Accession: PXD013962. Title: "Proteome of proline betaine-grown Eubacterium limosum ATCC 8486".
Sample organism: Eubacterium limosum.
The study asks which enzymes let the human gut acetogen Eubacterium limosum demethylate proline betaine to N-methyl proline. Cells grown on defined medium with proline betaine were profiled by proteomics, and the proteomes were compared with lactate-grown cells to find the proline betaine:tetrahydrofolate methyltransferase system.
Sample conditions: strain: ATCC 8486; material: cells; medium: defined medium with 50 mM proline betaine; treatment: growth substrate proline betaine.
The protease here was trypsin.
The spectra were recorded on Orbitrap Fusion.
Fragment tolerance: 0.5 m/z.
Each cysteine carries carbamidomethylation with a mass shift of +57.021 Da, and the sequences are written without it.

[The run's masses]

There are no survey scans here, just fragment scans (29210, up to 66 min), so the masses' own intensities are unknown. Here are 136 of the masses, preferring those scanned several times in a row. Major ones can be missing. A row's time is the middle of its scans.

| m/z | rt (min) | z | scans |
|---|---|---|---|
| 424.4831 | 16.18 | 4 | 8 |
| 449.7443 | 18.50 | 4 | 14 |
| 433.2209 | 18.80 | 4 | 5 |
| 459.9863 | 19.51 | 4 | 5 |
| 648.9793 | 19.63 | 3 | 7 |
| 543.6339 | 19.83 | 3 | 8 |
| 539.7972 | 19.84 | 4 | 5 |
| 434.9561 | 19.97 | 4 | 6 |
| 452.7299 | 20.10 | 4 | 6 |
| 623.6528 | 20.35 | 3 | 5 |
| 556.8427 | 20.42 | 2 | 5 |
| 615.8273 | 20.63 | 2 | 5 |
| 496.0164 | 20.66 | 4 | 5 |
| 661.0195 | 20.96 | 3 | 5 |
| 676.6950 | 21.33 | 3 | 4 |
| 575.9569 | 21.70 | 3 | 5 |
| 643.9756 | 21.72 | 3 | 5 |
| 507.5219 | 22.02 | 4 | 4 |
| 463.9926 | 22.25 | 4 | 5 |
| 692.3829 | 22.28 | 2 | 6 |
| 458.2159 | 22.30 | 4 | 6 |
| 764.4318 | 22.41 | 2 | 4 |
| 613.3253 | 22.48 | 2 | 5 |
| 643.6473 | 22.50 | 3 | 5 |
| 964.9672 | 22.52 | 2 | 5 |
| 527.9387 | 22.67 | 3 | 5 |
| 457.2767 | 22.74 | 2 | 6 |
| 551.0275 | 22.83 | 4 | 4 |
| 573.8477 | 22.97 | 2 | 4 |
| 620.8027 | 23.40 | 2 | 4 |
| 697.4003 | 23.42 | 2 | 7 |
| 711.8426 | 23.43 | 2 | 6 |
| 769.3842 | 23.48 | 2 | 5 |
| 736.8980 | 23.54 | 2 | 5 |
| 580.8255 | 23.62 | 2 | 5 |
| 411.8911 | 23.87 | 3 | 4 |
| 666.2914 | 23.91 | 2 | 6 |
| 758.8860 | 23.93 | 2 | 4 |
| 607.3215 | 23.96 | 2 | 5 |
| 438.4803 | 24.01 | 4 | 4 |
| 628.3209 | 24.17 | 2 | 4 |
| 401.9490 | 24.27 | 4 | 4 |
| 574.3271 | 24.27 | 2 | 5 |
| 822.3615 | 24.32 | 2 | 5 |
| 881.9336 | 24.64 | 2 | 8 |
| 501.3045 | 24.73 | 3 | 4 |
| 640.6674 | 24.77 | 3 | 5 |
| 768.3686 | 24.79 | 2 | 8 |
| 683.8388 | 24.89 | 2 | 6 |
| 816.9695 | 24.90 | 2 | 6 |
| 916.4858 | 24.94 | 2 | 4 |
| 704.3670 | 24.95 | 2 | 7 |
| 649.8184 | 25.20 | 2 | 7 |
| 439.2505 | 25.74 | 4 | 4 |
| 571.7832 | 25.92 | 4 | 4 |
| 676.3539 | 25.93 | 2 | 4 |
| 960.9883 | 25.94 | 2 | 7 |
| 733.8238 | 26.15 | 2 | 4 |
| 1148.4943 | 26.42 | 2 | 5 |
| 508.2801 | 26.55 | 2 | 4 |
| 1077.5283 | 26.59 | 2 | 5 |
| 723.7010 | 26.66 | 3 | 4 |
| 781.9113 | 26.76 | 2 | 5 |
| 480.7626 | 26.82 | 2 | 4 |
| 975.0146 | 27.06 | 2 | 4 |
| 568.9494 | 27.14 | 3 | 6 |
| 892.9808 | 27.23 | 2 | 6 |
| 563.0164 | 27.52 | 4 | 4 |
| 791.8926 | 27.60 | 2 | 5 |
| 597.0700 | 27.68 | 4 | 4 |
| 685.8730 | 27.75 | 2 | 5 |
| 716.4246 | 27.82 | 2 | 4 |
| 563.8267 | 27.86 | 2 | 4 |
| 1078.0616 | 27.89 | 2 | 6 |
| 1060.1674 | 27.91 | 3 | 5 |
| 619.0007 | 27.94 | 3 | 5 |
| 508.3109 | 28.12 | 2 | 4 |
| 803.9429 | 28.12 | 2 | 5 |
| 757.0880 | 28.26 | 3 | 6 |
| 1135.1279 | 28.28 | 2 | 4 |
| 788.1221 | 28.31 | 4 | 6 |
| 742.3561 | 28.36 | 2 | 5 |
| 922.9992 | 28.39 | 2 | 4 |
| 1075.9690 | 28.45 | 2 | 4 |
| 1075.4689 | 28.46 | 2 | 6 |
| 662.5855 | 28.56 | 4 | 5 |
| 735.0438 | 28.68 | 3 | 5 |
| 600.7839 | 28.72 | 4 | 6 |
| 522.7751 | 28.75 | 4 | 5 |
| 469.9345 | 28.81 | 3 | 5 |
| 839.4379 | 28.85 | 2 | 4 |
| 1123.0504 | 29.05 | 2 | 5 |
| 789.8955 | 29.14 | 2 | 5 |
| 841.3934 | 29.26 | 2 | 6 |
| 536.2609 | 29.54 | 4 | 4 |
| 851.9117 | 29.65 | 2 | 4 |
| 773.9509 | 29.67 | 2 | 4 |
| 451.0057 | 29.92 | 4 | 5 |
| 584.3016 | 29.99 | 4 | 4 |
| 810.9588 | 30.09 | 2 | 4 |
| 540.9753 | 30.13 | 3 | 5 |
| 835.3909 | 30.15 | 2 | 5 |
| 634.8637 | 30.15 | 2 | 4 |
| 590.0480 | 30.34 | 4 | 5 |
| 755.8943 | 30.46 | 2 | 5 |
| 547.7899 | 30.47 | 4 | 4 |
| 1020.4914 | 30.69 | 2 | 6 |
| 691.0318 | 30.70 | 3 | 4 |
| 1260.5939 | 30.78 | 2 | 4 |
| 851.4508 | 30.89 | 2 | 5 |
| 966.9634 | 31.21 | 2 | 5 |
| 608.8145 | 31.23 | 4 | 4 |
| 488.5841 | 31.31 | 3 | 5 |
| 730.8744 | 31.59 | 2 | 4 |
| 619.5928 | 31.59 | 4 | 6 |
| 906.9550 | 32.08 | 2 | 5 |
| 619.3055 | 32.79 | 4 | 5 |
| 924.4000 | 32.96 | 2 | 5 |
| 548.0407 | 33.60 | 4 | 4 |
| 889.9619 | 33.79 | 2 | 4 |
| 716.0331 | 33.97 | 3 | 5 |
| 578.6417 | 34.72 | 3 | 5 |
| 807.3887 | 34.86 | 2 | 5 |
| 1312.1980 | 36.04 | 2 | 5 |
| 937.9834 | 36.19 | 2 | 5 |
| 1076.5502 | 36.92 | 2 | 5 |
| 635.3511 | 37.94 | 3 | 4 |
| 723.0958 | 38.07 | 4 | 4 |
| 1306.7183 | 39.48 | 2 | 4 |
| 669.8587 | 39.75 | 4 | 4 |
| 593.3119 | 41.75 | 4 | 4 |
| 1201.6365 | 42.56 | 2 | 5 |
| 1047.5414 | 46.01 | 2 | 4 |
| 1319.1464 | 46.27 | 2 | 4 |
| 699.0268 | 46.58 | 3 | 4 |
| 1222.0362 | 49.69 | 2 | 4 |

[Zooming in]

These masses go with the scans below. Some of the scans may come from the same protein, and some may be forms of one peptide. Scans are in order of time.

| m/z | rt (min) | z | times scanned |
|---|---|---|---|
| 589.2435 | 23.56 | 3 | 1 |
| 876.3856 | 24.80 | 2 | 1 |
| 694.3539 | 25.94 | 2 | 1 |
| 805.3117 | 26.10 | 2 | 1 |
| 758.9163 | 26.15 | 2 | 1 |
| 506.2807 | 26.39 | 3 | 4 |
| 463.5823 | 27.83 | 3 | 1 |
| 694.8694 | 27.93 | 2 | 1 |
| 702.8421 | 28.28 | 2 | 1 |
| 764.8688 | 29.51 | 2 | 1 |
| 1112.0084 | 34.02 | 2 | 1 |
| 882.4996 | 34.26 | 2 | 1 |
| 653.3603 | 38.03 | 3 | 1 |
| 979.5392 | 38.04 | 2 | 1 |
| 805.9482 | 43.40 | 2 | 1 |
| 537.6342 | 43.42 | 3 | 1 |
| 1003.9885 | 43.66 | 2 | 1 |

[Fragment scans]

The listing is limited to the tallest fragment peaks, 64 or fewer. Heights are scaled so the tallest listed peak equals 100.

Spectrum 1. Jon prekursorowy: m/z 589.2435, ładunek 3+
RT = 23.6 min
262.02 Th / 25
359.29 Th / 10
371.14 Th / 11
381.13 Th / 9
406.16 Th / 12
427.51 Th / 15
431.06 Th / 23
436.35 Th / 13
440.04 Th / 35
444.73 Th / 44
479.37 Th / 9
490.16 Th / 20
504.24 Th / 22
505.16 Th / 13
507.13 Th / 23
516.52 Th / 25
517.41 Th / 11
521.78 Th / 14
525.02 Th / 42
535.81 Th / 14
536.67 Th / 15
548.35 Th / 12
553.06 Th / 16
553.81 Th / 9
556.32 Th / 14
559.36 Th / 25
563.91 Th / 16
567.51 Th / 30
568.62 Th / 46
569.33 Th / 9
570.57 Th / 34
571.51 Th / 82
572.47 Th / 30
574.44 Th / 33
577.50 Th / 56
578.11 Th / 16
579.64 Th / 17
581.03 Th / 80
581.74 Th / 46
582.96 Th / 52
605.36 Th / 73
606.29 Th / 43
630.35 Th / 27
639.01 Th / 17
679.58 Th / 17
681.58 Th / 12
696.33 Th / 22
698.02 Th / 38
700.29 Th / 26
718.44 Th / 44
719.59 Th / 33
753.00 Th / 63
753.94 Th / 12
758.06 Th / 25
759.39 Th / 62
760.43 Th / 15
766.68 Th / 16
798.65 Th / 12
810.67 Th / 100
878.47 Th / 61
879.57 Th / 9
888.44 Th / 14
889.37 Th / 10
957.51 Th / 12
ID: RDNDEEECLDDLDK
Match confidence: 99%
From: tRNA(Ile2) 2-agmatinylcytidine synthetase (B2M23_03250, A0AAC9W228)
Peak annotations:
b_13++: 810.67
y_5+: 605.36
b_12++: 753.00
b_6+: 759.39
y_7+: 878.47
y_9++: 568.62
b_7++: 444.73
y_6+: 718.44
b_8++: 525.02
y_7++: 440.04
b_5+: 630.35
y_8++: 504.24
b_11++: 696.33
b_10++: 639.01
b_6+ isotope: 760.43
b_7+: 888.44
y_7+ isotope: 879.57

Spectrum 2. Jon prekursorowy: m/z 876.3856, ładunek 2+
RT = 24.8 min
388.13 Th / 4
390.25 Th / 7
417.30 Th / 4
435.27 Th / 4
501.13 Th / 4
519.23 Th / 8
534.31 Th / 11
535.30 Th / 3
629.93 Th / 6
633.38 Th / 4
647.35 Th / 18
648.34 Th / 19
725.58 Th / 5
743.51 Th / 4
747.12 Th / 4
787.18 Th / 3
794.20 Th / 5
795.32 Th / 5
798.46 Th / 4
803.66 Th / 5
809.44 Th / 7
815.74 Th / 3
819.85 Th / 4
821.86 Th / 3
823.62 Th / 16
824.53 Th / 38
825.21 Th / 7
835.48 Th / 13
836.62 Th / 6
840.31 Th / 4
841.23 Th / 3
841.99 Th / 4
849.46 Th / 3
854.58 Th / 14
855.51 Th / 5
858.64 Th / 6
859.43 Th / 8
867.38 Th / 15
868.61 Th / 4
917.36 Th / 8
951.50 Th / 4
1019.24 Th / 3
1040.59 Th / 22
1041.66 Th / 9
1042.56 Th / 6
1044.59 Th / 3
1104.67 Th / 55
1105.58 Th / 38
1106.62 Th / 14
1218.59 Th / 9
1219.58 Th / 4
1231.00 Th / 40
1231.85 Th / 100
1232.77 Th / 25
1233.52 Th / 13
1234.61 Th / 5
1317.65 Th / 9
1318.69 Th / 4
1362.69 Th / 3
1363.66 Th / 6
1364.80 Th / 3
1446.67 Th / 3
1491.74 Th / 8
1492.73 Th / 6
ID: PYEEEPGDMAVVQCK
Match confidence: 90%
Peak annotations:
y_10+: 1104.67
y_10+ isotope: 1105.58
b_5+: 648.34
precursor-H2O++: 867.38
y_11+: 1233.52
y_7+: 835.48
y_4+: 534.31
b_12+: 1317.65
b_11+: 1218.59
b_4+: 519.23
y_13+: 1491.74
b_8+: 917.36
b_3+: 390.25
y_13+ isotope: 1492.73
y_7+ isotope: 836.62
y_11+ isotope: 1234.61
b_12+ isotope: 1318.69
y_5+: 633.38
b_11+ isotope: 1219.58
y_3+: 435.27
y_3-H2O+: 417.30
y_12+: 1362.69
y_4+ isotope: 535.30

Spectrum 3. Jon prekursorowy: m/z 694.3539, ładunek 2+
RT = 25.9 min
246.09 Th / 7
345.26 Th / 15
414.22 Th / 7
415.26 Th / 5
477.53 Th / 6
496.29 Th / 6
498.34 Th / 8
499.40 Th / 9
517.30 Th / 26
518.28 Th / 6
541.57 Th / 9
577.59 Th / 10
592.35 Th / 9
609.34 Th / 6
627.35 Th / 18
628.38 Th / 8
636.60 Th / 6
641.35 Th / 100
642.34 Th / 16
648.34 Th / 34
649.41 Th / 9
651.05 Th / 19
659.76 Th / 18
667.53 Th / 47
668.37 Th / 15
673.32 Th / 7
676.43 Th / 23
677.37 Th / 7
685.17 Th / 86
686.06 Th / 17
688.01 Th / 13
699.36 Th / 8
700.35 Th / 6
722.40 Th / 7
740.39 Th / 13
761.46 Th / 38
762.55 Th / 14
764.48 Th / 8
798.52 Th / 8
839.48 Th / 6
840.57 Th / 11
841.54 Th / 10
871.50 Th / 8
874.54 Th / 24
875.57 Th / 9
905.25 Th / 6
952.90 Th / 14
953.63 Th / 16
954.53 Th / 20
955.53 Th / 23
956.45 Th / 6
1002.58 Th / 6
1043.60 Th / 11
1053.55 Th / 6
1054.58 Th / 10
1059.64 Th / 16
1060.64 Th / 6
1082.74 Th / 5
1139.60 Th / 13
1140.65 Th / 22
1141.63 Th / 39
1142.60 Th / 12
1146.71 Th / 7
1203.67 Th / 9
ID: SPGSGQIIMGDGLR
Match confidence: 99%
From: ABC transporter (B2M23_01025, A0AAC9QR76)
Peak annotations:
precursor-H2O++: 685.17
y_7+: 761.46
y_6+: 648.34
y_5+: 517.30
y_8+: 874.54
y_13++: 651.05
b_7+: 627.35
y_10+: 1059.64
y_3+: 345.26
y_7+ isotope: 762.55
b_8+: 740.39
b_11+: 1043.60
y_6+ isotope: 649.41
y_12+: 1203.67
y_8+ isotope: 875.57
b_9+: 871.50
b_7+ isotope: 628.38
y_11+: 1146.71
b_8-H2O+: 722.40
y_9+: 1002.58
b_7-H2O+: 609.34
y_10+ isotope: 1060.64
b_6-H2O+: 496.29
y_5+ isotope: 518.28

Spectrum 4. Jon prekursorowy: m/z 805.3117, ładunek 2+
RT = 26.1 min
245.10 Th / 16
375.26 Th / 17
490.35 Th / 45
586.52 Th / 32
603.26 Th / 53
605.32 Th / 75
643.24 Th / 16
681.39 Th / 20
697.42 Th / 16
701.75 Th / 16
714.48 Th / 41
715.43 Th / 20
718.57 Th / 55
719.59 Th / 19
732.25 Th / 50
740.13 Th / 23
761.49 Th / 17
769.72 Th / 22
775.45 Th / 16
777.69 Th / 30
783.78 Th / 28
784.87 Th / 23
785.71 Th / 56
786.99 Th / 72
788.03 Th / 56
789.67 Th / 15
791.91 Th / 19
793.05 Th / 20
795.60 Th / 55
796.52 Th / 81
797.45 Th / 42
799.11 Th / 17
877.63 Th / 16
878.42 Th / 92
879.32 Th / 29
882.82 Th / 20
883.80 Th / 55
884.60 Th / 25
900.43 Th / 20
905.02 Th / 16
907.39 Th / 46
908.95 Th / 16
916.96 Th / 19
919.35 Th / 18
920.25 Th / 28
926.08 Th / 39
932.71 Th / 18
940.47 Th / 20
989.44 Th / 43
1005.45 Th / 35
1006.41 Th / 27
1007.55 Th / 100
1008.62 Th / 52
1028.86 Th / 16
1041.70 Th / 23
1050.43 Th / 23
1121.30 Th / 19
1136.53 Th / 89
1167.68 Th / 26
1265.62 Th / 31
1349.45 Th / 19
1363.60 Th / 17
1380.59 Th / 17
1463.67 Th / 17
Compared with scan 1, this peptide measures about 156.10 Da lighter. The peaks in common include scan 1's y_5+, y_6+ and y_7+. Moved by the same mass: scan 1's b_6+ to 603.26 (b_5+ here), b_7+ to 732.25 (b_6+ here).
ID: DNDEEECLDDLDK
Match confidence: 99%
From: tRNA(Ile2) 2-agmatinylcytidine synthetase (B2M23_03250, A0AAC9W228)
Peak annotations:
y_8+: 1007.55
y_7+: 878.42
y_9+: 1136.53
precursor-H2O++: 796.52
y_5+: 605.32
y_6+: 718.57
b_5+: 603.26
y_8+ isotope: 1008.62
b_6+: 732.25
y_4+: 490.35
b_8+: 1005.45
y_10+: 1265.62
y_7+ isotope: 879.32
b_8+ isotope: 1006.41
y_6+ isotope: 719.59
y_11-NH3+: 1363.60
b_12+: 1463.67
y_3+: 375.26
y_11+: 1380.59
y_2-NH3+: 245.10

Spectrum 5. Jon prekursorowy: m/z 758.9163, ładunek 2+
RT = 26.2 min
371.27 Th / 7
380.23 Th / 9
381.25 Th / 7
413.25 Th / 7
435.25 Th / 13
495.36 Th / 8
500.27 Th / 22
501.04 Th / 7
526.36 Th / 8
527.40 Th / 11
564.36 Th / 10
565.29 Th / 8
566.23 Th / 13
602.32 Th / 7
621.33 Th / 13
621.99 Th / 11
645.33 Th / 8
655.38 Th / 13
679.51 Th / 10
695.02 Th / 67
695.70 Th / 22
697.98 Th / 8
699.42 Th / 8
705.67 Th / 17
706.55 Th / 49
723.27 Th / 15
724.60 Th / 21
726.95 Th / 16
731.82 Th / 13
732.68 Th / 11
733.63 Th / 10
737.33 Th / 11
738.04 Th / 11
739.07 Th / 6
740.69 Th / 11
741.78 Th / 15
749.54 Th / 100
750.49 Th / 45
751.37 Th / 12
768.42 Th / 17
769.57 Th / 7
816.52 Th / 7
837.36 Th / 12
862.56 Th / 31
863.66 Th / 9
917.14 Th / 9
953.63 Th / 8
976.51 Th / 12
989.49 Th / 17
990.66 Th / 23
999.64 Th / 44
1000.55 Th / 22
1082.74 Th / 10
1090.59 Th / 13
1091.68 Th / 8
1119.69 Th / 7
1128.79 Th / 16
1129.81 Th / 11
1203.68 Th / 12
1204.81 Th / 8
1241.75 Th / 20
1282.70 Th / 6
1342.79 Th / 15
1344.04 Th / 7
ID: KFIEHIGQEFLR
Match confidence: 99%
From: Uncharacterized protein (B2M23_09855, A0AAC9QUB2)
Peak annotations:
y_6+: 749.54
y_11++: 695.02
y_8+: 999.64
y_7+: 862.56
y_8+ isotope: 1000.55
b_4-H2O+ or y_8++: 500.27
y_10+: 1241.75
b_6+: 768.42
y_9+: 1128.79
b_11+: 1342.79
b_5+: 655.38
y_3+: 435.25
y_10++: 621.33
y_9+ isotope: 1129.81
y_4+: 564.36
b_9+: 1082.74
y_7+ isotope: 863.66
b_8+: 953.63
b_6+ isotope: 769.57
b_3-H2O+: 371.27

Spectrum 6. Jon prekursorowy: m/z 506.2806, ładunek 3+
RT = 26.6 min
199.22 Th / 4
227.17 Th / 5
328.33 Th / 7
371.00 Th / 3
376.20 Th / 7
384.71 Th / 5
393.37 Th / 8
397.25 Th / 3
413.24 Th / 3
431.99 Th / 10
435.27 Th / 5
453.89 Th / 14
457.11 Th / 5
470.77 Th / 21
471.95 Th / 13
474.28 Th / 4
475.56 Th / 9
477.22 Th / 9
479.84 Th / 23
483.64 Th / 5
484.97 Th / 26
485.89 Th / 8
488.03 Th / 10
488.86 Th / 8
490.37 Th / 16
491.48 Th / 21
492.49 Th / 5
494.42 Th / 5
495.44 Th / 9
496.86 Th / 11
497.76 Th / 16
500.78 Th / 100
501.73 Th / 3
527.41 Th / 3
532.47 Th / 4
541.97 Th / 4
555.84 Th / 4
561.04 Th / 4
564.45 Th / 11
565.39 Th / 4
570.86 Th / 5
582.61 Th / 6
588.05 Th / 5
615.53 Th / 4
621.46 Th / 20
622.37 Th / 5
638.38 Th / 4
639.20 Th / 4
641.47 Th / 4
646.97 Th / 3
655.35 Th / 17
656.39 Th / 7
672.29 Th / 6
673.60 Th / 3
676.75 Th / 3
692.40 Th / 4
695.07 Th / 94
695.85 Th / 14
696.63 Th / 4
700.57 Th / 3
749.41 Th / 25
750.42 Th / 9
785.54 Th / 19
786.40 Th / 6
The same neutral mass as scan 5, at another charge and at about the same time. The peaks in common include that scan's b_5+, y_3+, y_4+, y_6+, y_10++ and y_11++.
ID: KFIEHIGQEFLR
Match confidence: 99%
From: Uncharacterized protein (B2M23_09855, A0AAC9QUB2)
Peak annotations:
y_11++: 695.07
y_6+: 749.41
y_8-H2O++: 491.48
y_10++: 621.46
b_5+: 655.35
a_4+: 490.37
y_4+: 564.45
y_7++: 431.99
y_6+ isotope: 750.42
b_8++: 477.22
b_5+ isotope: 656.39
y_3+: 435.27
y_5+: 692.40
y_4+ isotope: 565.39

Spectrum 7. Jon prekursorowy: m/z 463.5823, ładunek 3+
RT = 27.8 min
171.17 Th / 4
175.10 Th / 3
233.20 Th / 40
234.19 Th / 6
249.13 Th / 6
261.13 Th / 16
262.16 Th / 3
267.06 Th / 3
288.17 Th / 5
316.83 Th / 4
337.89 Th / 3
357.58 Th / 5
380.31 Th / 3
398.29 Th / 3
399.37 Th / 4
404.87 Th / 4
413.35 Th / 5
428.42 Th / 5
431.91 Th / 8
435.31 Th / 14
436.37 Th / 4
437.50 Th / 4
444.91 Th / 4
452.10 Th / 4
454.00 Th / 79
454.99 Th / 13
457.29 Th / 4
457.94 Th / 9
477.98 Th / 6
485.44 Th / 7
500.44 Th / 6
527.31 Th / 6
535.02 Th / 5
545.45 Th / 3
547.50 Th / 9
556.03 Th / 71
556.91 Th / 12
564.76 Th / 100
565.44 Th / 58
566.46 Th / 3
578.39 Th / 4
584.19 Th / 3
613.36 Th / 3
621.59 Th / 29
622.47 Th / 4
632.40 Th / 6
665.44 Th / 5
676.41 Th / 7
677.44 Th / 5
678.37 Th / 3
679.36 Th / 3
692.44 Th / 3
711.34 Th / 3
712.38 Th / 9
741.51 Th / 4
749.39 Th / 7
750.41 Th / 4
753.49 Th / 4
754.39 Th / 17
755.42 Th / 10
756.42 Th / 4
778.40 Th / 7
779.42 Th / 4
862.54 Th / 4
Compared with scan 5, the neutral mass is about 128.09 Da lighter. The peaks in common include scan 5's y_3+, y_6+, y_7+ and y_10++. Shifted by that mass: scan 5's b_5+ to 527.31 (b_4+ here).
ID: FIEHIGQEFLR
Match confidence: 99%
From: Uncharacterized protein (B2M23_09855, A0AAC9QUB2)
Peak annotations:
y_9++: 564.76
y_9-H2O++: 556.03
a_2+: 233.20
y_10++: 621.59
b_2+: 261.13
y_3+: 435.31
precursor-H2O+++: 457.94
y_7++: 431.91
y_6+: 749.39
y_8++: 500.44
b_4+: 527.31
y_2+: 288.17
y_3+ isotope: 436.37
y_6+ isotope: 750.41
y_7+: 862.54
y_1+: 175.10
y_5+: 692.44

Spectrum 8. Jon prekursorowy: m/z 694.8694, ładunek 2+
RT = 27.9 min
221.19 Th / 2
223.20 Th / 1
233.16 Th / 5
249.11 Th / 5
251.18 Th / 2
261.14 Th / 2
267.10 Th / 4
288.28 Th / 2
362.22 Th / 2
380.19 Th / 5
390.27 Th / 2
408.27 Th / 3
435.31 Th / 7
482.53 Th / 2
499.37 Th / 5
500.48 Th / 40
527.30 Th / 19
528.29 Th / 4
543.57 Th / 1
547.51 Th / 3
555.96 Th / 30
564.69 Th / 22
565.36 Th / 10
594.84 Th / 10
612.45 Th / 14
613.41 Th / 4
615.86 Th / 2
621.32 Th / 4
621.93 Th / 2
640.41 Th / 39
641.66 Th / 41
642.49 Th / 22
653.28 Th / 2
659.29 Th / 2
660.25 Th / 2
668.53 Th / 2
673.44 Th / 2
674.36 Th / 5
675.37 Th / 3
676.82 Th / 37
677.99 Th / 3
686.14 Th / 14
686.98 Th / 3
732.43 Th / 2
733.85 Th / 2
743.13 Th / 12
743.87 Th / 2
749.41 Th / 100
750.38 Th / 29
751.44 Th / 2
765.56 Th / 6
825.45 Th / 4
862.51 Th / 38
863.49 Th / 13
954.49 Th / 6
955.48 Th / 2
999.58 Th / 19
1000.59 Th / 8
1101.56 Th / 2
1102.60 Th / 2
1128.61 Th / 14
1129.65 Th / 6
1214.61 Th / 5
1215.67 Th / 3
Same neutral mass as scan 7, in a different charge state and at about the same time. Recurring here: scan 7's b_4+, y_2+, y_3+, y_6+, y_7+, y_8++, y_9++ and y_10++.
ID: FIEHIGQEFLR
Match confidence: 99%
From: Uncharacterized protein (B2M23_09855, A0AAC9QUB2)
Peak annotations:
y_6+: 749.41
y_8++: 500.48
b_5+: 640.41
y_7+: 862.51
y_9-H2O++: 555.96
y_6+ isotope: 750.38
y_9++: 564.69
y_8+: 999.58
b_4+: 527.30
precursor-H2O++: 686.14
y_9+: 1128.61
y_10-H2O++ or a_5+: 612.45
y_7+ isotope: 863.49
y_8+ isotope: 1000.59
y_3+: 435.31
b_8+: 954.49
y_9+ isotope: 1129.65
a_4+: 499.37
a_2+: 233.16
b_10+: 1214.61
y_5-H2O+: 674.36
b_7+: 825.45
y_10++: 621.32
b_4+ isotope: 528.29
b_10+ isotope: 1215.67
a_3+: 362.22
b_9+: 1101.56
b_2+: 261.14
y_6-NH3+: 732.43
b_8+ isotope: 955.48
b_3+: 390.27
y_2+: 288.28
b_9+ isotope: 1102.60

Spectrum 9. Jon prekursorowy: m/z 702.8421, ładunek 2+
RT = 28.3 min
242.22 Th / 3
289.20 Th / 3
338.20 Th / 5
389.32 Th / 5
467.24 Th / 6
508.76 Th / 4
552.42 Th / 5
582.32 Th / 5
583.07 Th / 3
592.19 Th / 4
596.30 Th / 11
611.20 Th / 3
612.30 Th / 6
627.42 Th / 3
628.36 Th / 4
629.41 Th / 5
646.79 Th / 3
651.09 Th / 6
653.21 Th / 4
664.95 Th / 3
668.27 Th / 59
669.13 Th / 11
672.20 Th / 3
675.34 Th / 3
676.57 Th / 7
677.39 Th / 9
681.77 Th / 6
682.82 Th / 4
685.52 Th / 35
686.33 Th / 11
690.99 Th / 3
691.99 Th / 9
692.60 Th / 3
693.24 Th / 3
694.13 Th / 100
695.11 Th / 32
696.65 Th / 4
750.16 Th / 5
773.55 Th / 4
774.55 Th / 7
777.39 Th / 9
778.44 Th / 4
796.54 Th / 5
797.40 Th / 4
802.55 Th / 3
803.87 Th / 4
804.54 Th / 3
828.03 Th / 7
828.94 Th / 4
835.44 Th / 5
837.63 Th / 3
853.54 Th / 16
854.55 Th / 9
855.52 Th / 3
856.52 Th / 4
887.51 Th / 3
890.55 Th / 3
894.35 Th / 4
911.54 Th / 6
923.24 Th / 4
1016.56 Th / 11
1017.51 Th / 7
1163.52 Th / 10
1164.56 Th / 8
ID: QLFYGTVEEYR
Match confidence: 99%
From: ABC transporter (B2M23_01025, A0AAC9QR76)
Peak annotations:
precursor-H2O++: 694.13
y_7+: 853.54
y_4+: 596.30
y_8+: 1016.56
y_9+: 1163.52
y_5-H2O+: 677.39
y_7+ isotope: 854.55
y_9+ isotope: 1164.56
y_8+ isotope: 1017.51
y_3+: 467.24
y_6+: 796.54
y_2+: 338.20
b_3+: 389.32
b_4+: 552.42
y_7-H2O+: 835.44
b_2+: 242.22

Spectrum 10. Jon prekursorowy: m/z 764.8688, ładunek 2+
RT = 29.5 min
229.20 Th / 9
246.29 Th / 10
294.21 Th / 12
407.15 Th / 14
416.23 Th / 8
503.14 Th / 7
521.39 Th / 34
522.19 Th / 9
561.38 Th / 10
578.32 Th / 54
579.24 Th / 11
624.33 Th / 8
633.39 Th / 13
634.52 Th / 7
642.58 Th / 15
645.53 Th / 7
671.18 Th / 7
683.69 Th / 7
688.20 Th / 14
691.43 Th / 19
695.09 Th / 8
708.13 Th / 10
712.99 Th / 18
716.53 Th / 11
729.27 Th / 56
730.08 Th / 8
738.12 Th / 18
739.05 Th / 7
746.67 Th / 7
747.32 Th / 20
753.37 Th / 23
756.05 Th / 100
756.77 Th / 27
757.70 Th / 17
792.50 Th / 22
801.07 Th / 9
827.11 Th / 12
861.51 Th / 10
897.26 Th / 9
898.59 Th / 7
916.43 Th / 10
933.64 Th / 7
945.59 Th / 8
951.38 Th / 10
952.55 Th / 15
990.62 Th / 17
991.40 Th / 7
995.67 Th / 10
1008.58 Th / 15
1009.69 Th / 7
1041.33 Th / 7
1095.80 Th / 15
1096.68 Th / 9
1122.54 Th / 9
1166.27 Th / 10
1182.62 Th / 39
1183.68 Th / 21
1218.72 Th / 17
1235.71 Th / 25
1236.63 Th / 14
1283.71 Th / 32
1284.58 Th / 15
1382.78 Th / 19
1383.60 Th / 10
ID: NMTSSSETIGNIFK
Match confidence: 99%
From: Uncharacterized protein (B2M23_09855, A0AAC9QUB2)
Peak annotations:
precursor-H2O++: 756.05
y_5+: 578.32
y_11+: 1182.62
y_4+: 521.39
y_12+: 1283.71
b_12+: 1235.71
y_7+: 792.50
y_11+ isotope: 1183.68
b_13+: 1382.78
y_6+: 691.43
b_12-NH3+: 1218.72
y_9-H2O+ or b_10-H2O+: 990.62
y_12+ isotope: 1284.58
y_12++: 642.58
y_10+: 1095.80
y_9+ or b_10+: 1008.58
b_12+ isotope: 1236.63
y_3+: 407.15
y_2+: 294.21
y_5+ isotope: 579.24
b_13+ isotope: 1383.60
y_13++: 708.13
y_5-NH3+: 561.38
b_9+: 951.38
b_2+: 246.29
y_10+ isotope: 1096.68
b_11+: 1122.54
b_2-NH3+: 229.20
y_4+ isotope: 522.19
b_4-H2O+: 416.23
b_5-H2O+: 503.14
b_9-H2O+: 933.64

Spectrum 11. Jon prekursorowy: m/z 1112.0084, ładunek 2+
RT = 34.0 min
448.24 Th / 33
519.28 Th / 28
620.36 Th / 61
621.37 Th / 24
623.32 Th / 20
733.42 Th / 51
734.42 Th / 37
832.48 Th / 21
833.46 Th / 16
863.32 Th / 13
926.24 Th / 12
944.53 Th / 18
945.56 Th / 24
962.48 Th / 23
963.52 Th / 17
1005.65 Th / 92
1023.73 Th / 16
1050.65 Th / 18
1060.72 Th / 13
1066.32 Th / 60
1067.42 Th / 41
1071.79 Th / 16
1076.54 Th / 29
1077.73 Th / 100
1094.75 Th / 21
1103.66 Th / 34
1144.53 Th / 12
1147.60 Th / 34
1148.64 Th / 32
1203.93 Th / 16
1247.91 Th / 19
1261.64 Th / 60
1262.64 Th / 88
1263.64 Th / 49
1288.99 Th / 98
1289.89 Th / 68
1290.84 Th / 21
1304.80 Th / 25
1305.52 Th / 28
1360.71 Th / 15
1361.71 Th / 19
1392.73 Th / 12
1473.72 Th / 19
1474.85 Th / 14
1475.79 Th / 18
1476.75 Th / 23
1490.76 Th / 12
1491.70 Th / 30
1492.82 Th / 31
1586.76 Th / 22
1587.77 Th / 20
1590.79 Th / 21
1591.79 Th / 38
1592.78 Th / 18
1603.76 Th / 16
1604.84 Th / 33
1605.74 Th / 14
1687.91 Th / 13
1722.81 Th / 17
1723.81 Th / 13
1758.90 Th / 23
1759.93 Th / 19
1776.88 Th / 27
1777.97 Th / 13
ID: ITWTMDDVNADEVLTAGDEK
Match confidence: 99%
From: Uncharacterized protein (B2M23_09855, A0AAC9QUB2)
Peak annotations:
b_11+: 1262.64
y_6+: 620.36
y_12+: 1261.64
y_7+: 733.42
b_11+ isotope: 1263.64
y_11+: 1147.60
y_4+: 448.24
b_9+ or y_10+: 1076.54
y_5+: 519.28
y_6+ isotope: 621.37
b_16-NH3+: 1758.90
b_8+: 962.48
b_14-NH3+: 1586.76
y_8+: 832.48
y_15+: 1590.79
b_14-NH3+ isotope: 1587.77
b_16-NH3+ isotope: 1759.93
b_13-NH3+: 1473.72
y_9-NH3+ or b_8-H2O+: 944.53
y_14+: 1475.79
b_8+ isotope: 963.52
b_14+: 1603.76
y_13+: 1360.71
b_13-NH3+ isotope: 1474.85
b_7+: 863.32
b_13+: 1490.76

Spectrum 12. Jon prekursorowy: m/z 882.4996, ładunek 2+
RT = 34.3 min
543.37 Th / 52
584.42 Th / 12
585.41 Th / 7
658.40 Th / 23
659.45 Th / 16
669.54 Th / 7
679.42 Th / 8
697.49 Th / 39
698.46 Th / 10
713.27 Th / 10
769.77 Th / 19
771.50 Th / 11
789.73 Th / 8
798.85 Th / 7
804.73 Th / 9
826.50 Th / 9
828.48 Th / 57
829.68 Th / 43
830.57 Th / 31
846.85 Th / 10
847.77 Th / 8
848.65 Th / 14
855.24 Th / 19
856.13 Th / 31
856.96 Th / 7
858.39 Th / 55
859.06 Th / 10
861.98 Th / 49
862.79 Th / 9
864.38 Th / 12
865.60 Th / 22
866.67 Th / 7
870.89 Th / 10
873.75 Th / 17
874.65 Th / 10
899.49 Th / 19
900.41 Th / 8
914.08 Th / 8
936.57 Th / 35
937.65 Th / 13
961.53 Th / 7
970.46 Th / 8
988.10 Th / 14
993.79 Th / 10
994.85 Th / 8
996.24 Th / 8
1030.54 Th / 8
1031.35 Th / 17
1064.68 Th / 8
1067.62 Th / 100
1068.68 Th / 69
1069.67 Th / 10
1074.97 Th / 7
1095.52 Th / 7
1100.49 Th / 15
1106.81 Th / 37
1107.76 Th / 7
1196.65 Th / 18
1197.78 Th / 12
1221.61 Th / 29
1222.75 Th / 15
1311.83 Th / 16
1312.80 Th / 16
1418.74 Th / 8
ID: ILLLDEPAAGLDPVATR
Match confidence: 99%
From: ABC transporter (B2M23_01025, A0AAC9QR76)
Peak annotations:
y_11+: 1067.62
y_11+ isotope: 1068.68
y_8+: 828.48
y_5+: 543.37
b_6+: 697.49
b_11+: 1106.81
b_9+: 936.57
b_12+: 1221.61
y_6+: 658.40
b_8+: 865.60
y_9+: 899.49
y_12+: 1196.65
precursor-H2O++: 873.75
y_13+: 1311.83
y_13+ isotope: 1312.80
b_12+ isotope: 1222.75
b_9+ isotope: 937.65
y_12+ isotope: 1197.78
y_7+: 771.50
b_6+ isotope: 698.46
y_9+ isotope: 900.41
b_6-H2O+: 679.42
y_10+: 970.46
a_6+: 669.54
b_11+ isotope: 1107.76
b_8+ isotope: 866.67

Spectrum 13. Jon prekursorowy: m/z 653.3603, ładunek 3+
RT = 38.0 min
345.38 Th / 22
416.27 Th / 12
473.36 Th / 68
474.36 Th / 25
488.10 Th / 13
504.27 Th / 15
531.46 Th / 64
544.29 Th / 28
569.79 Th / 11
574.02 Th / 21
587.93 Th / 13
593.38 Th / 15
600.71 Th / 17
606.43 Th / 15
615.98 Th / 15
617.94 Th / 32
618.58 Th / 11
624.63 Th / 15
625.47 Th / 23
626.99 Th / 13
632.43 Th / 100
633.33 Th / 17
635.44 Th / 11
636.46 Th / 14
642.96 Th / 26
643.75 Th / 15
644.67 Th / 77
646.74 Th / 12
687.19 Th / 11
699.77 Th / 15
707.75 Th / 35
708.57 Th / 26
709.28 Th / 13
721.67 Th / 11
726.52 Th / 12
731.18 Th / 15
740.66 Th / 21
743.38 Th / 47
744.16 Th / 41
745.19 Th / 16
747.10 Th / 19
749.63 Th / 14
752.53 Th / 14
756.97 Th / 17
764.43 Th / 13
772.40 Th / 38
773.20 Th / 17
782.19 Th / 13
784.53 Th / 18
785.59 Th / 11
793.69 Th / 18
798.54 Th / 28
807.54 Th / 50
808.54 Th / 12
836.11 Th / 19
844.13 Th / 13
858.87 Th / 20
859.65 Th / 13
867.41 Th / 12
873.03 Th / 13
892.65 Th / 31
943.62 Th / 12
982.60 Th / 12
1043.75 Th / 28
ID: LEEFGGTGIGVIGALAGAGLR
Match confidence: 90%
From: tRNA(Ile2) 2-agmatinylcytidine synthetase (B2M23_03250, A0AAC9W228)
Peak annotations:
y_5+: 473.36
b_18++: 807.54
b_16++: 743.38
b_17++: 772.40
b_15++: 707.75
b_20++: 892.65
y_6+: 544.29
y_5+ isotope: 474.36
y_3+: 345.38
y_19++: 858.87
b_19++: 836.11
b_13++: 615.98
y_4+: 416.27

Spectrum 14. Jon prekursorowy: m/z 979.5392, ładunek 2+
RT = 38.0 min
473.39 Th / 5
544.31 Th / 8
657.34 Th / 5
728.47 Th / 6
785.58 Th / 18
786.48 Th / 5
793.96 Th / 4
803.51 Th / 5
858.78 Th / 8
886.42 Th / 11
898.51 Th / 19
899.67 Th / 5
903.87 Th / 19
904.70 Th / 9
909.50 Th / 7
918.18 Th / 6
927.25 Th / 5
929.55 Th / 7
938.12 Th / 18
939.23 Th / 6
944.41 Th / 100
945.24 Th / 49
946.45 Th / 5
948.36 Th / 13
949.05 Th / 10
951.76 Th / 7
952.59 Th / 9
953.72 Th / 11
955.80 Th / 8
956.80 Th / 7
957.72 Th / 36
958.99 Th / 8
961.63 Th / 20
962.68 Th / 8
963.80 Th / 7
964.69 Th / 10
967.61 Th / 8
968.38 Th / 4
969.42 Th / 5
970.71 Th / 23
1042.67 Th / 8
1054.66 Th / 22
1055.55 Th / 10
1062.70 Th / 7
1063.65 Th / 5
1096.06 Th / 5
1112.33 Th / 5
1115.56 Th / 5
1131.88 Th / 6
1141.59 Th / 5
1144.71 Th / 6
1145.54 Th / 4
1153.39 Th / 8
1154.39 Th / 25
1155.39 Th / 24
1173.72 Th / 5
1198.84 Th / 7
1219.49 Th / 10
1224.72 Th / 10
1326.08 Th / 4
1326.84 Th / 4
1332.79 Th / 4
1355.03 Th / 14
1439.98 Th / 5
The same neutral mass as scan 13, at another charge and at about the same time. Shared peaks include scan 13's y_5+, y_6+ and y_19++.
ID: LEEFGGTGIGVIGALAGAGLR
Match confidence: 99%
From: tRNA(Ile2) 2-agmatinylcytidine synthetase (B2M23_03250, A0AAC9W228)
Peak annotations:
precursor-H2O++: 970.71
y_12+: 1054.66
b_10+: 961.63
y_10+: 898.51
y_9+: 785.58
b_9-H2O+: 886.42
y_12+ isotope: 1055.55
y_14+: 1224.72
b_11-H2O+: 1042.67
y_6+: 544.31
y_19++: 858.78
b_10+ isotope: 962.68
y_8+: 728.47
y_9+ isotope: 786.48
y_17+: 1439.98
y_5+: 473.39
b_12+: 1173.72
y_10+ isotope: 899.67
y_7+: 657.34

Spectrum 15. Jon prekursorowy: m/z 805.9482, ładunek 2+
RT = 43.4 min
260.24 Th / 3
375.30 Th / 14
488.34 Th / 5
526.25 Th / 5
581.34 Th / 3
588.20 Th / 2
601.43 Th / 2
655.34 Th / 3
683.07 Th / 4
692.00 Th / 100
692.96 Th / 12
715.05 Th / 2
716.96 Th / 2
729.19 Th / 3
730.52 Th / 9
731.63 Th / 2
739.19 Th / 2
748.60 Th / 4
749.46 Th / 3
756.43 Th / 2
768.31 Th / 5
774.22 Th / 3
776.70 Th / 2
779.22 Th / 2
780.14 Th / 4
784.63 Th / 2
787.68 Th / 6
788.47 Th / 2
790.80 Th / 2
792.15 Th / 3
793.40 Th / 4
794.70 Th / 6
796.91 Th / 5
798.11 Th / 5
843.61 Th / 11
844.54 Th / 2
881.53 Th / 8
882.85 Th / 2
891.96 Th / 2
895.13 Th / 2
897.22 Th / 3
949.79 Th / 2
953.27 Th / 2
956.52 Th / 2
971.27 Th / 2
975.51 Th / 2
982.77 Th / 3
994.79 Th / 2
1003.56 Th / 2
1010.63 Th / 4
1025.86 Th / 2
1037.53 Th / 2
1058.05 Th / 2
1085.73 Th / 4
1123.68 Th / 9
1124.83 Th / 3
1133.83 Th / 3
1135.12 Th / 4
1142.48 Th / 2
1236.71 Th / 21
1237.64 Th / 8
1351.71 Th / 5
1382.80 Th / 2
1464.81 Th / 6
ID: LDPEAEILEILDIK
Match confidence: 99%
From: Ig-like domain-containing protein (PTZ04_20525, A0ABT5UUK4)
Peak annotations:
y_12++: 692.00
b_11+: 1236.71
y_3+: 375.30
y_7+: 843.61
b_10+: 1123.68
y_6+: 730.52
b_11+ isotope: 1237.64
b_8+: 881.53
b_13+: 1464.81
b_12+: 1351.71
b_7+: 768.31
b_5+: 526.25
y_4+: 488.34
y_9+: 1085.73
b_9+: 1010.63
b_6+: 655.34
y_2+: 260.24
b_10+ isotope: 1124.83
y_5+: 601.43
y_6+ isotope: 731.63
y_12+: 1382.80
y_8+: 956.52
y_7+ isotope: 844.54

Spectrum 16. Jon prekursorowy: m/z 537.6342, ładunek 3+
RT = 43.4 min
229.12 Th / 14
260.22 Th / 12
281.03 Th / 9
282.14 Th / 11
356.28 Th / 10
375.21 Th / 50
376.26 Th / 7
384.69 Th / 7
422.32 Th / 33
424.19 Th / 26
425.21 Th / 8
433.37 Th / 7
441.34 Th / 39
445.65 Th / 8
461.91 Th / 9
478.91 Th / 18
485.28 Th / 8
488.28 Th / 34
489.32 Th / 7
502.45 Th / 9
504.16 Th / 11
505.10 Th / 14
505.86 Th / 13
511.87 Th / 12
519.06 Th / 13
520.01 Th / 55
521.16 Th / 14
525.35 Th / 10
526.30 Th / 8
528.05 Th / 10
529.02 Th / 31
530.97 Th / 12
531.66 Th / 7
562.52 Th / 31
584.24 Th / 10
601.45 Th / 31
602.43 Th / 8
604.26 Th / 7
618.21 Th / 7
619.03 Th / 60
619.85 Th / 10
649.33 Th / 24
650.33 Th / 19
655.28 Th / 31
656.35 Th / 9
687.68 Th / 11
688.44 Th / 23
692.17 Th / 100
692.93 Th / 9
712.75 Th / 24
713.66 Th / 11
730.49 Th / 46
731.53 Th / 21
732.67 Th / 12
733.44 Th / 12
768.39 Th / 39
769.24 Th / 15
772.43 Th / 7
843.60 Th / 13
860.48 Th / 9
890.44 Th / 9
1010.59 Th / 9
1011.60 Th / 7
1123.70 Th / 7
Same neutral mass as scan 15, at another charge and at about the same time. The peaks in common include scan 15's b_10+, y_2+, y_3+, y_4+, y_5+, y_6+, y_7+ and y_12++.
ID: LDPEAEILEILDIK
Match confidence: 99%
From: Ig-like domain-containing protein (PTZ04_20525, A0ABT5UUK4)
Peak annotations:
y_12++: 692.17
b_11++: 619.03
y_3+: 375.21
y_6+: 730.49
b_8++: 441.34
b_7+: 768.39
y_4+: 488.28
y_7++: 422.32
b_6+: 655.28
b_10++: 562.52
y_5+: 601.45
y_6+ isotope: 731.53
y_8++: 478.91
b_7+ isotope: 769.24
b_2+: 229.12
y_7+: 843.60
y_2+: 260.22
b_6+ isotope: 656.35
b_9+: 1010.59
y_5+ isotope: 602.43
y_4+ isotope: 489.32
y_3+ isotope: 376.26
precursor-H2O+++: 531.66
b_9+ isotope: 1011.60
b_10+: 1123.70
b_7++: 384.69

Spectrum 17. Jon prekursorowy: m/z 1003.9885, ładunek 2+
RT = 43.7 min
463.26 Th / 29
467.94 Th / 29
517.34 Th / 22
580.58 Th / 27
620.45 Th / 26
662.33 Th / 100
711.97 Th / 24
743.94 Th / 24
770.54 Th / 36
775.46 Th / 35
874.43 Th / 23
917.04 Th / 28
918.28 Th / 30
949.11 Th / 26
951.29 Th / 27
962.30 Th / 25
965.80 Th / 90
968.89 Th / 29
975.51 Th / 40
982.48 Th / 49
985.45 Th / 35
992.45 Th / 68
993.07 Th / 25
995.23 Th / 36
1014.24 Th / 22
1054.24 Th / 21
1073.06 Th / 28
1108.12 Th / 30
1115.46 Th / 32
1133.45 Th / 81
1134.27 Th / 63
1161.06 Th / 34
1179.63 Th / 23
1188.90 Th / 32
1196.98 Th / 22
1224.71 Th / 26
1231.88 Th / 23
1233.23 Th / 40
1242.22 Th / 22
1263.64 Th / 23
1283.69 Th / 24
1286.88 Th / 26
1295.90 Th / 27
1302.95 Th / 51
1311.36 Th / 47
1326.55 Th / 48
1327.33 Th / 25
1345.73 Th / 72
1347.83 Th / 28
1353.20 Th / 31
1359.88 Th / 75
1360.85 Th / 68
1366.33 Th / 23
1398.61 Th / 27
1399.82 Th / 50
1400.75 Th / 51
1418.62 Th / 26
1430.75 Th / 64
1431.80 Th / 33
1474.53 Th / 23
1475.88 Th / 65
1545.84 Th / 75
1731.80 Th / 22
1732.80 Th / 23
ID: GADYGLAGDALEVLEAWEK
Match confidence: 99%
From: Electron transfer flavoprotein alpha subunit apoprotein (B2M23_12025, A0AAC9QV21)
Peak annotations:
y_5+: 662.33
b_12+: 1133.45
b_16+: 1545.84
y_12+: 1359.88
b_14+: 1345.73
y_12+ isotope: 1360.85
y_13+: 1430.75
b_12+ isotope: 1134.27
y_18++: 975.51
precursor-H2O++: 995.23
y_6+: 775.46
y_13+ isotope: 1431.80
a_7+: 620.45
y_7+: 874.43
b_17+ isotope: 1732.80
b_17+: 1731.80

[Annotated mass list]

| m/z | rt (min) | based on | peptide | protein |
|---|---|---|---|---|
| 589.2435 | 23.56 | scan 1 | RDNDEEECLDDLDK | tRNA(Ile2) 2-agmatinylcytidine synthetase (A0AAC9W228) |
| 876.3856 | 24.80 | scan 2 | PYEEEPGDMAVVQCK | - |
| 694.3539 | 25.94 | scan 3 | SPGSGQIIMGDGLR | ABC transporter (A0AAC9QR76) |
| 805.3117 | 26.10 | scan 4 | DNDEEECLDDLDK | tRNA(Ile2) 2-agmatinylcytidine synthetase (A0AAC9W228) |
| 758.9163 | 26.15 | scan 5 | KFIEHIGQEFLR | Uncharacterized protein (A0AAC9QUB2) |
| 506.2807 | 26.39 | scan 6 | KFIEHIGQEFLR | Uncharacterized protein (A0AAC9QUB2) |
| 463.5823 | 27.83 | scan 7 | FIEHIGQEFLR | Uncharacterized protein (A0AAC9QUB2) |
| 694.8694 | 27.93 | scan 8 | FIEHIGQEFLR | Uncharacterized protein (A0AAC9QUB2) |
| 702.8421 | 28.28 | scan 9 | QLFYGTVEEYR | ABC transporter (A0AAC9QR76) |
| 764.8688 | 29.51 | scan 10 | NMTSSSETIGNIFK | Uncharacterized protein (A0AAC9QUB2) |
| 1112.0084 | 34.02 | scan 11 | ITWTMDDVNADEVLTAGDEK | Uncharacterized protein (A0AAC9QUB2) |
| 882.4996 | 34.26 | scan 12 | ILLLDEPAAGLDPVATR | ABC transporter (A0AAC9QR76) |
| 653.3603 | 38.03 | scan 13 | LEEFGGTGIGVIGALAGAGLR | tRNA(Ile2) 2-agmatinylcytidine synthetase (A0AAC9W228) |
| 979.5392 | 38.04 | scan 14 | LEEFGGTGIGVIGALAGAGLR | tRNA(Ile2) 2-agmatinylcytidine synthetase (A0AAC9W228) |
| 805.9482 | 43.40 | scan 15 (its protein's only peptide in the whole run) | LDPEAEILEILDIK | Ig-like domain-containing protein (A0ABT5UUK4) (rests on one peptide) |
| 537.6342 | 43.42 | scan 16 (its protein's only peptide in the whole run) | LDPEAEILEILDIK | Ig-like domain-containing protein (A0ABT5UUK4) (rests on one peptide) |
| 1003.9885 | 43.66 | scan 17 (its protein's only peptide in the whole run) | GADYGLAGDALEVLEAWEK | Electron transfer flavoprotein alpha subunit apoprotein (A0AAC9QV21) (rests on one peptide) |

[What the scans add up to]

- Scans 1, 4, 13 and 14: 3 peptides of tRNA(Ile2) 2-agmatinylcytidine synthetase (B2M23_03250, A0AAC9W228). These scans cover residues 139-159 and 262-275 of its 297 residues.
- Scans 3, 9 and 12: 3 peptides of ABC transporter (B2M23_01025, A0AAC9QR76). These scans cover residues 54-67, 154-170 and 211-221 of its 236 residues.
- Scans 5, 6, 7, 8, 10 and 11: 4 peptides of Uncharacterized protein (B2M23_09855, A0AAC9QUB2). These scans cover residues 13-24 and 29-62 of its 88 residues.